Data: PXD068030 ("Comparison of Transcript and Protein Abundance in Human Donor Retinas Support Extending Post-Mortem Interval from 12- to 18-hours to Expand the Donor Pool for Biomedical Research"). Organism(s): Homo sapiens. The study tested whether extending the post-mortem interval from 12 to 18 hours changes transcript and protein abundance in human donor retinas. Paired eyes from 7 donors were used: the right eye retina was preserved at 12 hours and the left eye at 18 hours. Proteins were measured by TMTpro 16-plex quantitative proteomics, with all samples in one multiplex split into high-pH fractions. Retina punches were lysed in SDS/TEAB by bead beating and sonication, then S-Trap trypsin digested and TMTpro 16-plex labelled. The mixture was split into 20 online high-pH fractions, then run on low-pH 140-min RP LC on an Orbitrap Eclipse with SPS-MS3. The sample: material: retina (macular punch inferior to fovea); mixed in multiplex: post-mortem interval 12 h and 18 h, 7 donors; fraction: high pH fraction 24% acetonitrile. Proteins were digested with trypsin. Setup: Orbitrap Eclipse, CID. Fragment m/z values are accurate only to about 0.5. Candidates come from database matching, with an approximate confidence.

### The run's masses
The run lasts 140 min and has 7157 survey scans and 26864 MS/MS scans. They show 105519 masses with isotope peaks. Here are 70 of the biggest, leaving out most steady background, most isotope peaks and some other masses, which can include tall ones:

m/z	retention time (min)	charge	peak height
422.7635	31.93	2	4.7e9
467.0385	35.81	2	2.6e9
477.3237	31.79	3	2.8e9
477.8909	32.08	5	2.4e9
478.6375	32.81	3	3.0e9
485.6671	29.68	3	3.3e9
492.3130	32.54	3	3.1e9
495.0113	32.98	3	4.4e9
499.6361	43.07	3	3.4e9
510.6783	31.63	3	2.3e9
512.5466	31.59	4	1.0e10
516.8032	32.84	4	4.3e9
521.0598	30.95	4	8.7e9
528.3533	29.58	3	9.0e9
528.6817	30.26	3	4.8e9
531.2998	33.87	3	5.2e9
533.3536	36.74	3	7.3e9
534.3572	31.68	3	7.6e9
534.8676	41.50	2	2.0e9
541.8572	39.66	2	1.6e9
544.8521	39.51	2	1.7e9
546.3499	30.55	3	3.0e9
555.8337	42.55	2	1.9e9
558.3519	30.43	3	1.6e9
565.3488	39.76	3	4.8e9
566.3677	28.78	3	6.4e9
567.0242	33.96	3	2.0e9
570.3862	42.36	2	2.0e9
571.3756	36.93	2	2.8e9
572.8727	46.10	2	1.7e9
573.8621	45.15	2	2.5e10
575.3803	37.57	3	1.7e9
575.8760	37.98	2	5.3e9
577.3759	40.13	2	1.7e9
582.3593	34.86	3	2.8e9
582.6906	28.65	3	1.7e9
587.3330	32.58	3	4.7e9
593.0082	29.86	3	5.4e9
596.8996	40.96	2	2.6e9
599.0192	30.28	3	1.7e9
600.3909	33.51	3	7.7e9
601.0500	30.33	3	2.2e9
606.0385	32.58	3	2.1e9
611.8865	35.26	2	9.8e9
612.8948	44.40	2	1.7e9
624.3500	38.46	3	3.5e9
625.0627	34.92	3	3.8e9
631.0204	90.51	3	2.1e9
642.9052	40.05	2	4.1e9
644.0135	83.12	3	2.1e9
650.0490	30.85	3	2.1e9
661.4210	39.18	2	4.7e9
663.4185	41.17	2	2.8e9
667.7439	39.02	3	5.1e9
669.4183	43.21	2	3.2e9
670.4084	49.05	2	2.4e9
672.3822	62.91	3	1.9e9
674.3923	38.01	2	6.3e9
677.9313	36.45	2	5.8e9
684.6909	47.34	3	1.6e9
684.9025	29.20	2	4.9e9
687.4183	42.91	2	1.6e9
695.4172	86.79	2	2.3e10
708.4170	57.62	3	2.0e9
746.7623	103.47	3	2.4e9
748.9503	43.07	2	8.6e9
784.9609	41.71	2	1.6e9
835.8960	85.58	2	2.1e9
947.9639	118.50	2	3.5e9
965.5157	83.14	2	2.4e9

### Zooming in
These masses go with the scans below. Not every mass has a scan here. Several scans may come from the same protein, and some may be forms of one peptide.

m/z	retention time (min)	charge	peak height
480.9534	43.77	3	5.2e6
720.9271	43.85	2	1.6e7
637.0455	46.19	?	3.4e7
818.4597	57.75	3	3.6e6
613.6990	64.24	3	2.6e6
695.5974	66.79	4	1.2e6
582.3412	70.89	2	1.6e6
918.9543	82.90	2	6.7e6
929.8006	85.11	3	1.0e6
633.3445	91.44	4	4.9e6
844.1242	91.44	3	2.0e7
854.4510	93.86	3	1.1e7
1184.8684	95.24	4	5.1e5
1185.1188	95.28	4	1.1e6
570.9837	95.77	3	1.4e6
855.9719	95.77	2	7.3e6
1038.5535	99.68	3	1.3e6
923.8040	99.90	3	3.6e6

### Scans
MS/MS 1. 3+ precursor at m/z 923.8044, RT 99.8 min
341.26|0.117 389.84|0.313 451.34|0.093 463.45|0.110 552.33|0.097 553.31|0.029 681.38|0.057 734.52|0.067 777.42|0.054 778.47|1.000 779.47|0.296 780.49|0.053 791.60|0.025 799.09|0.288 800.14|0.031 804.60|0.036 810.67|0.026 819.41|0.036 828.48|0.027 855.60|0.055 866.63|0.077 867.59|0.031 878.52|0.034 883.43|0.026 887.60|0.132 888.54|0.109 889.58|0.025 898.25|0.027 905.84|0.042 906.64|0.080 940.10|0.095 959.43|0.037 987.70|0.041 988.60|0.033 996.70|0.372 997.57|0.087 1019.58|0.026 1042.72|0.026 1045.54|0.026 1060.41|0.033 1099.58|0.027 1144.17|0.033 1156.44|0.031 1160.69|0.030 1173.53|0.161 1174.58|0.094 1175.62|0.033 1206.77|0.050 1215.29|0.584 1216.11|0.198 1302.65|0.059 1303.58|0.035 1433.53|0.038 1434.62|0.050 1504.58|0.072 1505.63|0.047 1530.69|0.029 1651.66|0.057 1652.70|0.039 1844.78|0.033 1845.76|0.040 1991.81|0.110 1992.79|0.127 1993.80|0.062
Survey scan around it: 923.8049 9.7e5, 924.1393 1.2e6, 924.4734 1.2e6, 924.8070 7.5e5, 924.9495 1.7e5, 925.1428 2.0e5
Labelled peaks: {"778.47": "y4", "1215.29": "y18 2+", "996.70": "b17 2+ or y6", "389.84": "y4 2+", "779.47": "y4 iso1", "799.09": "y11 2+", "1173.53": "b10", "887.60": "b15 2+", "1992.79": "b17 iso1", "341.26": "b3", "1991.81": "b17", "463.45": "y5 2+", "552.33": "y2", "1174.58": "b10 iso1", "451.34": "y1", "734.52": "y10 2+", "1302.65": "b11", "681.38": "y3", "855.60": "y12 2+", "905.84": "y13 2+", "1845.76": "b16 iso1", "959.43": "b8", "1303.58": "b11 iso1", "878.52": "b15-H2O 2+", "1844.78": "b16", "1060.41": "b9", "1530.69": "b13", "553.31": "y2 iso1", "828.48": "b7"}
Sequence: NLIPFDQMTIEDLNEAFPETK(tmtpro)
Match probability: 0.99

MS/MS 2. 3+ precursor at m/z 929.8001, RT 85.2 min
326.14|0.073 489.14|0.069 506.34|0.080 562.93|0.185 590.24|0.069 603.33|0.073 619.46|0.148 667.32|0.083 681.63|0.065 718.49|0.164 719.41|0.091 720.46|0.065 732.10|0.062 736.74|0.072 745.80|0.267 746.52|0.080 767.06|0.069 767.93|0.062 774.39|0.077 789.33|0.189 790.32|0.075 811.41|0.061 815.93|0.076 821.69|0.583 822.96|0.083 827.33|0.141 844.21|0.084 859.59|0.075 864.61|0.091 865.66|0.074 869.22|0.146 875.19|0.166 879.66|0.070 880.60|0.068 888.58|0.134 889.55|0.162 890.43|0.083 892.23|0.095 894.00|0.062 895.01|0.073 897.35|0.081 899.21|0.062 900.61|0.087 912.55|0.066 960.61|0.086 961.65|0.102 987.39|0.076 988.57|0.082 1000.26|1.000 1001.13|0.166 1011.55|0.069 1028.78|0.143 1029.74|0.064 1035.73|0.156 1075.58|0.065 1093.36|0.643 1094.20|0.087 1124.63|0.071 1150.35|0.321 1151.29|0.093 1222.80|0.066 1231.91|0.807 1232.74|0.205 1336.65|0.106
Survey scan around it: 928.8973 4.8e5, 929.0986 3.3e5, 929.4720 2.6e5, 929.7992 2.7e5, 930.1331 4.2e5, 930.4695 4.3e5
Labelled peaks: {"1000.26": "b12 2+", "1231.91": "b16 2+", "1093.36": "b14 2+", "1150.35": "b15 2+", "789.33": "y6", "562.93": "b7 2+", "718.49": "y9 2+ or b4-NH3", "619.46": "b8 2+", "1028.78": "b13 2+", "1336.65": "y8", "864.61": "b5", "506.34": "b6 2+", "790.32": "y6 iso1", "326.14": "y2", "1124.63": "b7", "489.14": "y3", "767.06": "y10-H2O 2+", "1011.55": "b6", "1222.80": "b16-H2O 2+", "732.10": "y5"}
Sequence: (tmtpro)-TNTNEFLIDVDK(tmtpro)GENYC(cam)F
Match probability: 0.99

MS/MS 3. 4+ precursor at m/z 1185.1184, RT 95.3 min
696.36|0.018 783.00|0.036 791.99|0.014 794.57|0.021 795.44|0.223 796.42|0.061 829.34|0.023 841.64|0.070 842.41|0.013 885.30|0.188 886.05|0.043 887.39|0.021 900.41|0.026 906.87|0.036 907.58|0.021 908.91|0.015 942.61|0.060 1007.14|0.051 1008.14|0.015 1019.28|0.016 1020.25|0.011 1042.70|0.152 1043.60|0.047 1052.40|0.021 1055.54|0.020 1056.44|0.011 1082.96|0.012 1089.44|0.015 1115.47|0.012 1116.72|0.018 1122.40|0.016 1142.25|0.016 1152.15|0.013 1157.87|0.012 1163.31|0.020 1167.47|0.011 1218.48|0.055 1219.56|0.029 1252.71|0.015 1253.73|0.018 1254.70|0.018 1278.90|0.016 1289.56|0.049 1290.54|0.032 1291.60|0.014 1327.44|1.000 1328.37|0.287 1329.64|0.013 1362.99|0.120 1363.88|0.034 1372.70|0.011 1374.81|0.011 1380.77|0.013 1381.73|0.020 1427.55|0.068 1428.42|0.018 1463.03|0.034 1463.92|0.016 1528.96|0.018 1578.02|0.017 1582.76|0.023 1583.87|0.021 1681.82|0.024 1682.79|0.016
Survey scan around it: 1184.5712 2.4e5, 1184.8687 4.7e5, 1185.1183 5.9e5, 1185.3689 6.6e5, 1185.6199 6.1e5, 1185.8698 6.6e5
Labelled peaks: {"1327.44": "y19 2+", "795.44": "b4", "885.30": "y19 3+", "1042.70": "b16 2+", "1362.99": "y20 2+", "1427.55": "y21 2+", "796.42": "b4 iso1", "1463.03": "y22 2+", "1681.82": "b12", "1582.76": "b11", "1052.40": "y24 3+", "1583.87": "b11 iso1", "1055.54": "b6", "1682.79": "b12 iso1", "1056.44": "b6 iso1"}
Sequence: (tmtpro)-NYNVPYEPDSVVMAEAPPGVETDLIDVGFTDDVK(tmtpro)K(tmtpro) selected as M+1
Match probability: 0.90

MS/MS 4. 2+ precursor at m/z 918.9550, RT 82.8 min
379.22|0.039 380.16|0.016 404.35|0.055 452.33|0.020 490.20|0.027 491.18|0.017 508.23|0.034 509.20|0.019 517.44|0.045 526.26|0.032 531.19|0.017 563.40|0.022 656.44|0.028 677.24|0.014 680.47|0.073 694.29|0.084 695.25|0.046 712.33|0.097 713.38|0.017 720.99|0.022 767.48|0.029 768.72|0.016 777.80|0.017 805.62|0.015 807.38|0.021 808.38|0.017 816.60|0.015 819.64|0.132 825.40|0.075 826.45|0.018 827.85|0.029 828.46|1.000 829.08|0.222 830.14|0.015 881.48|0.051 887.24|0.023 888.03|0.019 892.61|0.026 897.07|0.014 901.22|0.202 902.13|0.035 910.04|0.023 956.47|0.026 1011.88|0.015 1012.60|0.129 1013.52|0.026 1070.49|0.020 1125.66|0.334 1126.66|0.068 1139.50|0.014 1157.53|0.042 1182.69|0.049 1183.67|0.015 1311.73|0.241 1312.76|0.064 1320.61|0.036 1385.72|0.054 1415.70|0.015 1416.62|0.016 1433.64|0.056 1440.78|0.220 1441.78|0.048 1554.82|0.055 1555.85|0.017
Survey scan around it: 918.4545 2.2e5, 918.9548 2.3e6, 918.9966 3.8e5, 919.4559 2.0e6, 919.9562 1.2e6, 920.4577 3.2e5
Labelled peaks: {"1125.66": "b7", "1311.73": "b9", "1440.78": "b10", "1012.60": "b6", "712.33": "y6", "694.29": "y6-H2O", "825.40": "y7", "680.47": "b3", "1126.66": "b7 iso1", "1312.76": "b9 iso1", "1433.64": "y12", "404.35": "b1", "1554.82": "b11", "881.48": "b5", "1182.69": "b8", "1441.78": "b10 iso1", "517.44": "b2", "1157.53": "y10", "379.22": "y3-H2O", "1320.61": "y11", "508.23": "y4-H2O", "526.26": "y4", "767.48": "b4", "956.47": "y8", "1013.52": "b6 iso1", "910.04": "precursor-H2O 2+", "807.38": "y7-H2O", "826.45": "y7 iso1", "1555.85": "b11 iso1", "713.38": "y6 iso1", "1415.70": "y12-H2O", "1183.67": "b8 iso1", "1139.50": "y10-H2O"}
Sequence: (tmtpro)-VLYSNMLGEENTY
Match probability: 0.99

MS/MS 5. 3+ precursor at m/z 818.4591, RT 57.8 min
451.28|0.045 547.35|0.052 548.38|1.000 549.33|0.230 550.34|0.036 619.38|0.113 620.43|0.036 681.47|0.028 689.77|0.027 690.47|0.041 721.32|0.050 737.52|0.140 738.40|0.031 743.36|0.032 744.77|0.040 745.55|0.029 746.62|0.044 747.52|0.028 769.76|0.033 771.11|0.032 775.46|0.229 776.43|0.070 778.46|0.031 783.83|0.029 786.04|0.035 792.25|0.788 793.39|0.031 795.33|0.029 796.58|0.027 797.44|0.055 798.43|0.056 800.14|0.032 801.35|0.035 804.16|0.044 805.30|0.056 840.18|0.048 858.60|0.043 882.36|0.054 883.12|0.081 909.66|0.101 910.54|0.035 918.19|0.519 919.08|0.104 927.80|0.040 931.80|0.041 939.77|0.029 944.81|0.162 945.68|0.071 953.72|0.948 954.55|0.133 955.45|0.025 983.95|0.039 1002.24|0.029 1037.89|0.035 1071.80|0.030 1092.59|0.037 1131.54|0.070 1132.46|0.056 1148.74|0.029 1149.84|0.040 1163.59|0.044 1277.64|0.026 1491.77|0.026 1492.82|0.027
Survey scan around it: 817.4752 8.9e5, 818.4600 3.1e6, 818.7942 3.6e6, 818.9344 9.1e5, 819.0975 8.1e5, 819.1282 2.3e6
Labelled peaks: {"548.38": "y2", "953.72": "b15 2+", "918.19": "b14 2+", "549.33": "y2 iso1", "775.46": "b4", "944.81": "b15-H2O 2+ or b15-NH3 2+", "737.52": "b11-H2O 2+", "619.38": "y3", "909.66": "b14-NH3 2+", "776.43": "b4 iso1", "451.28": "y1", "1163.59": "b8", "690.47": "y4", "1092.59": "b7", "620.43": "y3 iso1", "1492.82": "b11 iso1", "1491.77": "b11", "1277.64": "b9"}
Sequence: (tmtpro)-IQTQPGYANTLR(cit)DAAPK(tmtpro)
Match probability: 0.85

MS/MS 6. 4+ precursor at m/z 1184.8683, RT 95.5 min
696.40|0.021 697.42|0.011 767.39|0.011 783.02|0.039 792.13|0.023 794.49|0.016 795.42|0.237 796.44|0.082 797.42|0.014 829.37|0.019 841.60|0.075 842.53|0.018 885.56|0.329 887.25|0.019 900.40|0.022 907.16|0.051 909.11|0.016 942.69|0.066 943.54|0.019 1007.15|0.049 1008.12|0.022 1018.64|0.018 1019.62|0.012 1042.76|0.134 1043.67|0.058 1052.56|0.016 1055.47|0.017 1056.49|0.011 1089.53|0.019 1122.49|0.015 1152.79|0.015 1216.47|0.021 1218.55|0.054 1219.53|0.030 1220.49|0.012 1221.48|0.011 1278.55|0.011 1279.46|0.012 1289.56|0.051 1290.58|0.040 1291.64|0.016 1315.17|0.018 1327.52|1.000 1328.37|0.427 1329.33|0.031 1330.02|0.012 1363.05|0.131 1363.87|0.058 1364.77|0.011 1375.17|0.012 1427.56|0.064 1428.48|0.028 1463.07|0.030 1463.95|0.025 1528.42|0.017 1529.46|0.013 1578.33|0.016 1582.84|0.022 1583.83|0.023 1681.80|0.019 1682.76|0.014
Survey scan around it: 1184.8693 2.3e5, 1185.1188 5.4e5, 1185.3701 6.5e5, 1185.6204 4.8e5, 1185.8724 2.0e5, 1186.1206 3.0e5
Labelled peaks: {"1327.52": "y19 2+", "885.56": "y19 3+", "795.42": "b4", "1042.76": "b16 2+", "1363.05": "y20 2+", "796.44": "b4 iso1", "1427.56": "y21 2+", "1463.07": "y22 2+", "1583.83": "b11 iso1", "1582.84": "b11", "696.40": "b3", "697.42": "b3 iso1"}
Sequence: (tmtpro)-NYNVPYEPDSVVMAEAPPGVETDLIDVGFTDDVK(tmtpro)K(tmtpro)
Match probability: 0.90

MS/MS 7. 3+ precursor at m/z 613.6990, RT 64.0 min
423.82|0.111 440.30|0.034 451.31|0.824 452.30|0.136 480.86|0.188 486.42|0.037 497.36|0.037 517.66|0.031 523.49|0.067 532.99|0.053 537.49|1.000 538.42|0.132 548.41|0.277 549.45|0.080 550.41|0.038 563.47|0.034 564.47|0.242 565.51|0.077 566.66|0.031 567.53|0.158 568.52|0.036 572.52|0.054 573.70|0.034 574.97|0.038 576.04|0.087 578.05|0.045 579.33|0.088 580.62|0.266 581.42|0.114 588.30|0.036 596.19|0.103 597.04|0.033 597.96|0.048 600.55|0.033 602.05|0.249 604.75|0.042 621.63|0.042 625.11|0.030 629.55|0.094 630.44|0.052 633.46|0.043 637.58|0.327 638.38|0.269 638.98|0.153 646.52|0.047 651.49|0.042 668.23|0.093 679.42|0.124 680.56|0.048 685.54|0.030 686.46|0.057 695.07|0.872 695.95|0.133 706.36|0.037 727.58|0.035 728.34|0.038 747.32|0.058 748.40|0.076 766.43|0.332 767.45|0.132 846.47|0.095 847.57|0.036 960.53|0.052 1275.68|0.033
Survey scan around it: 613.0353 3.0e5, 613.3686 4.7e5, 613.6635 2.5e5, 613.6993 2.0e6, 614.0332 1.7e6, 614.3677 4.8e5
Labelled peaks: {"537.49": "b8 2+", "695.07": "b11 2+", "451.31": "y1", "766.43": "y4", "564.47": "y2", "480.86": "b7 2+", "452.30": "y1 iso1", "767.45": "y4 iso1", "679.42": "y3", "423.82": "b6 2+", "846.47": "b6", "629.55": "b10-H2O 2+", "565.51": "y2 iso1", "748.40": "y4-H2O", "960.53": "b7", "680.56": "y3 iso1", "633.46": "b4", "497.36": "y6 2+", "847.57": "b6 iso1", "440.30": "y5 2+", "1275.68": "b10"}
Sequence: (tmtpro)-ATGVNVNISDLK(tmtpro)
Match probability: 0.99

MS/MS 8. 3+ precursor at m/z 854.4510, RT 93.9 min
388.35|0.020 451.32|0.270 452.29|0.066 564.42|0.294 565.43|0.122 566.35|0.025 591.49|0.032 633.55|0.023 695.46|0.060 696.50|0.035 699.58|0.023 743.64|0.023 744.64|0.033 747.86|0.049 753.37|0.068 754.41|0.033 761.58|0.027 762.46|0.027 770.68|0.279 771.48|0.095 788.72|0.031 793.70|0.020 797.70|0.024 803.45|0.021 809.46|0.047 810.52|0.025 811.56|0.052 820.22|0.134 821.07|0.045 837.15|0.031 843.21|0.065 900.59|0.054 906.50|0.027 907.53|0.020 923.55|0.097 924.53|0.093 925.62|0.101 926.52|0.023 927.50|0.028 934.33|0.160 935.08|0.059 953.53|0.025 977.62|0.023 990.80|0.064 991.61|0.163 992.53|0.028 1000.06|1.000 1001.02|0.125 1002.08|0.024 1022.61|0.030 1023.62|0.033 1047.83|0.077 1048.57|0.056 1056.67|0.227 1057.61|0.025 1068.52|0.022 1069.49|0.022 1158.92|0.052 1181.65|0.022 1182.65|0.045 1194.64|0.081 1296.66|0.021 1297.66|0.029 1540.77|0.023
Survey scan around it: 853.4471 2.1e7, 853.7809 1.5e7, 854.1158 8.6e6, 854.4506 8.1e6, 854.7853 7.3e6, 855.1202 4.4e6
Labelled peaks: {"564.42": "y2", "770.68": "b11 2+", "451.32": "y1", "934.33": "b14 2+", "820.22": "b12 2+", "565.43": "y2 iso1", "923.55": "y5", "753.37": "b4", "452.29": "y1 iso1", "695.46": "y3", "809.46": "y4", "696.50": "y3 iso1", "754.41": "b4 iso1", "591.49": "b8 2+", "1022.61": "y6", "906.50": "y5-NH3", "953.53": "b6", "810.52": "y4 iso1", "633.55": "y8 2+", "1181.65": "b8", "1068.52": "b7", "1296.66": "b9"}
Sequence: (tmtpro)-TFAEVTDLDNEVNNMLK(tmtpro)
Match probability: 0.99

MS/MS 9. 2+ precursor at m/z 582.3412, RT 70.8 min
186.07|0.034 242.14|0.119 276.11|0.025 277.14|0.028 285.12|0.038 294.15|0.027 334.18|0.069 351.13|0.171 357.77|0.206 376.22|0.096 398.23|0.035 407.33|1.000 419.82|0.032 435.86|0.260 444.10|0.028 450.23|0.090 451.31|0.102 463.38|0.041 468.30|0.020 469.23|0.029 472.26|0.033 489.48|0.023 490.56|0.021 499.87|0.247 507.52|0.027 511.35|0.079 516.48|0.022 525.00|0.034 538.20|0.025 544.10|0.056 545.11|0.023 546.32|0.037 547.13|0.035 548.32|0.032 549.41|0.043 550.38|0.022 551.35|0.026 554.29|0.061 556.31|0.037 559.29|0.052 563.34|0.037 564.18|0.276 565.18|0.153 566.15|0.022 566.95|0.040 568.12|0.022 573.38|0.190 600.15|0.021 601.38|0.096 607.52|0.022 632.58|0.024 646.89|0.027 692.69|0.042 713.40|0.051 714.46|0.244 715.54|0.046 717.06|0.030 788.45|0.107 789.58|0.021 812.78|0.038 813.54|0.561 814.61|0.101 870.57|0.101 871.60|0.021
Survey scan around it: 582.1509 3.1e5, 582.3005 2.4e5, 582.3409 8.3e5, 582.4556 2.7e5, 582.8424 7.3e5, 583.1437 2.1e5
Labelled peaks: {"813.54": "b5", "714.46": "b4", "351.13": "y3", "788.45": "y7", "814.61": "b5 iso1", "870.57": "b6", "601.38": "b3", "376.22": "b1", "450.23": "y4", "334.18": "y3-NH3", "715.54": "b4 iso1", "563.34": "y5", "546.32": "y5-NH3", "277.14": "y2-NH3", "294.15": "y2", "276.11": "y2-H2O", "871.60": "b6 iso1", "789.58": "y7 iso1"}
Sequence: (tmtpro)-APQLVGQF
Match probability: 0.99

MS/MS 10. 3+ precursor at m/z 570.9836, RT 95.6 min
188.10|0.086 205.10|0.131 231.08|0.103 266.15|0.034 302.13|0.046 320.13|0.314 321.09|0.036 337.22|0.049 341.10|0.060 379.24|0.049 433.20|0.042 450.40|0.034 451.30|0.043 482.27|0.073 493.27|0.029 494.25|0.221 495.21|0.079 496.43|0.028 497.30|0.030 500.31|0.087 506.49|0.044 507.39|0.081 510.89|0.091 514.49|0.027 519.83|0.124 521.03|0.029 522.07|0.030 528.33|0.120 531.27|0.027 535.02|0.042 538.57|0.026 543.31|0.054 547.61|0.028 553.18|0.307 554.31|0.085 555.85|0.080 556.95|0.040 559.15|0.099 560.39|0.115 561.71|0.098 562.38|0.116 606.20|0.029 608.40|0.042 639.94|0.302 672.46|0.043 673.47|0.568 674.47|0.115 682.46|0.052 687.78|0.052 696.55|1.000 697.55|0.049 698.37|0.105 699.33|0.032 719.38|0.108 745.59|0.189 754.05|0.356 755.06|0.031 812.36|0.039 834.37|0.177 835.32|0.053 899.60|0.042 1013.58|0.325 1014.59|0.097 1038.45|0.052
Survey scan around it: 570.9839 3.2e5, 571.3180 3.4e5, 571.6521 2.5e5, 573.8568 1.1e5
Labelled peaks: {"696.55": "b11 2+", "673.47": "b4", "754.05": "b12 2+", "1013.58": "b7", "320.13": "y2", "639.94": "b10 2+", "205.10": "y1", "560.39": "b3", "674.47": "b4 iso1", "698.37": "y6", "1014.59": "b7 iso1", "188.10": "y1-NH3", "507.39": "b7 2+", "555.85": "b8 2+", "1038.45": "y9", "302.13": "y2-H2O", "899.60": "b6", "433.20": "y3", "812.36": "y7", "450.40": "b6 2+", "699.33": "y6 iso1"}
Sequence: (tmtpro)-LAALPENPPAIDW
Match probability: 0.99

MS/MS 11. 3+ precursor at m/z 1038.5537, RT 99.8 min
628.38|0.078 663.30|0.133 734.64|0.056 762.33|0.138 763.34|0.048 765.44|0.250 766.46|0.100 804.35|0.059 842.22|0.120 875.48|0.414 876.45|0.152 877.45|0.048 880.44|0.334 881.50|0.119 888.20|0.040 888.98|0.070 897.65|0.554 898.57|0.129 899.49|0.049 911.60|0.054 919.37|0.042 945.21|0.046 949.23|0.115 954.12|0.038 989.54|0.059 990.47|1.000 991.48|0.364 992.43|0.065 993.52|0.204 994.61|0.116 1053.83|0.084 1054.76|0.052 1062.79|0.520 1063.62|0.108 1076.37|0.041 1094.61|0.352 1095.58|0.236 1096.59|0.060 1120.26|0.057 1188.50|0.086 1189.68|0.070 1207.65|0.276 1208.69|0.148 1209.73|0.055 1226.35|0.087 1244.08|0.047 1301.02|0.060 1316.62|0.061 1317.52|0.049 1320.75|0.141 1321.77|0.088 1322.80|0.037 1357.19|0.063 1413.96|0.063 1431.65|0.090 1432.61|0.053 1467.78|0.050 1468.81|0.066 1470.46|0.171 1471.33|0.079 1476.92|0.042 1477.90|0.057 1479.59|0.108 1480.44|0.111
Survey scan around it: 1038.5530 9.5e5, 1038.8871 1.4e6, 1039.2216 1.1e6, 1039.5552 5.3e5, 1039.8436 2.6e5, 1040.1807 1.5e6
Labelled peaks: {"990.47": "b6", "897.65": "b13 2+", "1062.79": "y18 2+", "875.48": "b5", "991.48": "b6 iso1", "1094.61": "y9", "880.44": "y7", "1207.65": "y10", "765.44": "y6", "1095.58": "y9 iso1", "993.52": "y8", "1470.46": "b23 2+", "876.45": "b5 iso1", "1208.69": "y10 iso1", "1320.75": "y11", "762.33": "b4", "663.30": "b3", "842.22": "y14 2+", "881.50": "y7 iso1", "994.61": "y8 iso1", "766.46": "y6 iso1", "1431.65": "b10", "1321.77": "y11 iso1", "1226.35": "y21 2+", "1188.50": "b8", "628.38": "y5", "1357.19": "b21 2+", "1316.62": "b9", "1120.26": "y19 2+", "734.64": "y12 2+", "1432.61": "b10 iso1", "1467.78": "y12", "1317.52": "b9 iso1", "763.34": "b4 iso1", "954.12": "b14 2+"}
Sequence: (tmtpro)-NEDVIDPTQDTNFLLTIDHNLIIR
Match probability: 0.99

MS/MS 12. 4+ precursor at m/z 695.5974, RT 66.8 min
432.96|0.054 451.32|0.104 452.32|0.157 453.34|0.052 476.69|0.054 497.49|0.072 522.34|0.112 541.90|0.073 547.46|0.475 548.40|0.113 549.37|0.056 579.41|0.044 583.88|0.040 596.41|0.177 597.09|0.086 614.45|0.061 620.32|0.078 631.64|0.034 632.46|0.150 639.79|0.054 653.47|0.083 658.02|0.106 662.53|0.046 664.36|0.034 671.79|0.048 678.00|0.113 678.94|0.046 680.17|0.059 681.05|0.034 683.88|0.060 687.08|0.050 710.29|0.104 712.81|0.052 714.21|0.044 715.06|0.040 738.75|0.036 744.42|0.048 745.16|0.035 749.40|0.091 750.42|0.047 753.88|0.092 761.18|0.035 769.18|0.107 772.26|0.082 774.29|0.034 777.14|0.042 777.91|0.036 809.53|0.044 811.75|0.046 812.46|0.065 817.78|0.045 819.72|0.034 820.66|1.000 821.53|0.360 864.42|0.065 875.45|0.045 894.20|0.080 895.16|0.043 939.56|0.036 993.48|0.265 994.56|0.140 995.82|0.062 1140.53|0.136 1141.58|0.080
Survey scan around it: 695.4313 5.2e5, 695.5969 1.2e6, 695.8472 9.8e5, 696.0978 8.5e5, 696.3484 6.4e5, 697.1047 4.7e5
Labelled peaks: {"820.66": "y12 2+", "547.46": "y12 3+", "993.48": "b6", "596.41": "y13 3+", "452.32": "b1", "994.56": "b6 iso1", "1140.53": "b7", "678.00": "y15 3+", "522.34": "y2", "658.02": "y9 2+", "451.32": "y1", "749.40": "b4", "653.47": "y3", "772.26": "y11 2+", "894.20": "y13 2+", "1141.58": "b7 iso1", "620.32": "b3", "864.42": "b5", "750.42": "b4 iso1"}
Sequence: (tmtpro)-FPAEDEFPDLSAHNN(deam)HMAK(tmtpro)
Match probability: 0.65
Lower-ranked matches: (tmtpro)-FPAEDEFPDLSAHN(deam)NHMAK(tmtpro) [0.30]
The site of the modification is ambiguous.

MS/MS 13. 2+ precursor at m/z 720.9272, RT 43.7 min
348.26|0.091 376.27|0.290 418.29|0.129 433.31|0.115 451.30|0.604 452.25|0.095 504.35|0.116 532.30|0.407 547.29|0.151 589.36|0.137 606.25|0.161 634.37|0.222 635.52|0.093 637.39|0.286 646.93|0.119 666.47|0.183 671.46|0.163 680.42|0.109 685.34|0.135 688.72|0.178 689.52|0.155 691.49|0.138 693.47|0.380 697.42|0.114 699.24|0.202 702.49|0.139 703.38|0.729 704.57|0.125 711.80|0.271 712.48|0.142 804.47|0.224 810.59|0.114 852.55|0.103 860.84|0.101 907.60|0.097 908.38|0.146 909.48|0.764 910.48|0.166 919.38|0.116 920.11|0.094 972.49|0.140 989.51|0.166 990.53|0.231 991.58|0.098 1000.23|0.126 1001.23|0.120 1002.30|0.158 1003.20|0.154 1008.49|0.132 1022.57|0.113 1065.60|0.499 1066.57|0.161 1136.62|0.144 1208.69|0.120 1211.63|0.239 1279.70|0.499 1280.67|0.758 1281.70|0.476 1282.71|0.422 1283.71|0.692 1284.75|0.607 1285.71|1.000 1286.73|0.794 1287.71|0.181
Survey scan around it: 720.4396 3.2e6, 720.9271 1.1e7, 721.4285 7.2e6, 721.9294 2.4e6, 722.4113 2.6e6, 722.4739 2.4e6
Labelled peaks: {"909.48": "y5", "451.30": "y1", "1065.60": "y7", "532.30": "b3", "376.27": "b1", "637.39": "y2", "711.80": "precursor-H2O 2+", "990.53": "b7", "804.47": "b6", "910.48": "y5 iso1", "1066.57": "y7 iso1", "972.49": "b7-H2O", "589.36": "b4", "1008.49": "y6", "504.35": "a3", "433.31": "b2", "852.55": "y4", "452.25": "y1 iso1", "348.26": "a1"}
Sequence: (tmtpro)-AGVGQSWK(tmtpro)
Match probability: 0.99

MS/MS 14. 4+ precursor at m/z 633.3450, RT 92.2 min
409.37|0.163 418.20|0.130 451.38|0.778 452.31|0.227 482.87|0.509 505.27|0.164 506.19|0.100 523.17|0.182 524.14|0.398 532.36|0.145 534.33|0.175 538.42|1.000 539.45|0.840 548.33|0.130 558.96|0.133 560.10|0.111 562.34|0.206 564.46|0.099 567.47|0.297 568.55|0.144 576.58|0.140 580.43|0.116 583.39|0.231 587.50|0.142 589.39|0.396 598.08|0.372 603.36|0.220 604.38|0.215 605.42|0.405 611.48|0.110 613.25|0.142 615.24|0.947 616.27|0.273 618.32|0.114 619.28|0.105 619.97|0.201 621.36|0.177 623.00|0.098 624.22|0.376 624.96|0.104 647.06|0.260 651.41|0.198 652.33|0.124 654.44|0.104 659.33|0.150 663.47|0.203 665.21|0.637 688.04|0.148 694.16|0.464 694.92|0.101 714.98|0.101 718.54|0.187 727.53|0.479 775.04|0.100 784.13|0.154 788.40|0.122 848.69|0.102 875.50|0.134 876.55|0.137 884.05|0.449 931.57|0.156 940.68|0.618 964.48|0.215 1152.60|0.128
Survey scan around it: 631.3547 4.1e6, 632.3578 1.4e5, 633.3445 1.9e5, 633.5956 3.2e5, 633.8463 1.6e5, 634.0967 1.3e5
Labelled peaks: {"538.42": "y2", "451.38": "y1", "940.68": "b14 2+", "727.53": "y10 2+", "884.05": "y13 2+ or b13 2+", "647.06": "b9 2+", "452.31": "y1 iso1", "603.36": "b8 2+", "964.48": "b6", "663.47": "y9 2+", "619.97": "y8 2+", "651.41": "y3", "784.13": "y11 2+", "659.33": "b3-H2O", "876.55": "y5-NH3", "848.69": "y12 2+", "564.46": "b2"}
Sequence: (tmtpro)-MQLSAELQSDTEEILSK(tmtpro)
Match probability: 0.99

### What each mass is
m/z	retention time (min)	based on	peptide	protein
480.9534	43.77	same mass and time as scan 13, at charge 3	(tmtpro)-AGVGQSWK(tmtpro)	F3
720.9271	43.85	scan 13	(tmtpro)-AGVGQSWK(tmtpro)	F3
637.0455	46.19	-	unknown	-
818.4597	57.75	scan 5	(tmtpro)-IQTQPGYANTLR(cit)DAAPK(tmtpro)	SLC25A3
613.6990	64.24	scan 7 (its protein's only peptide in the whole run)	(tmtpro)-ATGVNVNISDLK(tmtpro)	GDPD1 (rests on one peptide)
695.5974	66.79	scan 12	(tmtpro)-FPAEDEFPDLSAHNN(deam)HMAK(tmtpro) (site uncertain)	CKB
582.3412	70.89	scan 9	(tmtpro)-APQLVGQF	PDCD4
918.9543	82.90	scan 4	(tmtpro)-VLYSNMLGEENTY	SLC25A3
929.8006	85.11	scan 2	(tmtpro)-TNTNEFLIDVDK(tmtpro)GENYC(cam)F	F3
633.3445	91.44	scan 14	(tmtpro)-MQLSAELQSDTEEILSK(tmtpro)	SNRNP200
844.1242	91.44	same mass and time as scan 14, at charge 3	(tmtpro)-MQLSAELQSDTEEILSK(tmtpro)	SNRNP200
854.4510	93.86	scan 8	(tmtpro)-TFAEVTDLDNEVNNMLK(tmtpro)	LAMC1
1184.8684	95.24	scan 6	(tmtpro)-NYNVPYEPDSVVMAEAPPGVETDLIDVGFTDDVK(tmtpro)K(tmtpro)	IST1
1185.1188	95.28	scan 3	(tmtpro)-NYNVPYEPDSVVMAEAPPGVETDLIDVGFTDDVK(tmtpro)K(tmtpro) selected as M+1	IST1
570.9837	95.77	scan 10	(tmtpro)-LAALPENPPAIDW	ATP5PD
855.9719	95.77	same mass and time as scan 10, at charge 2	(tmtpro)-LAALPENPPAIDW	ATP5PD
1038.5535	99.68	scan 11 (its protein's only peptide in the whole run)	(tmtpro)-NEDVIDPTQDTNFLLTIDHNLIIR	UNC5B (rests on one peptide)
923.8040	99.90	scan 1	NLIPFDQMTIEDLNEAFPETK(tmtpro)	ATP5PD

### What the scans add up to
- Scans 1 and 10: 2 peptides of ATP synthase peripheral stalk subunit d, mitochondrial (ATP5PD, O75947). These scans cover residues 42-54 and 124-144 of its 161 residues.
- Scans 2 and 13: 2 peptides of Tissue factor (F3, P13726). These scans cover residues 202-219 and 280-287 of its 295 residues.
- Scans 4 and 5: 2 peptides of Solute carrier family 25 member 3 (SLC25A3, Q00325). These scans cover residues 146-158 and 190-206 of its 362 residues.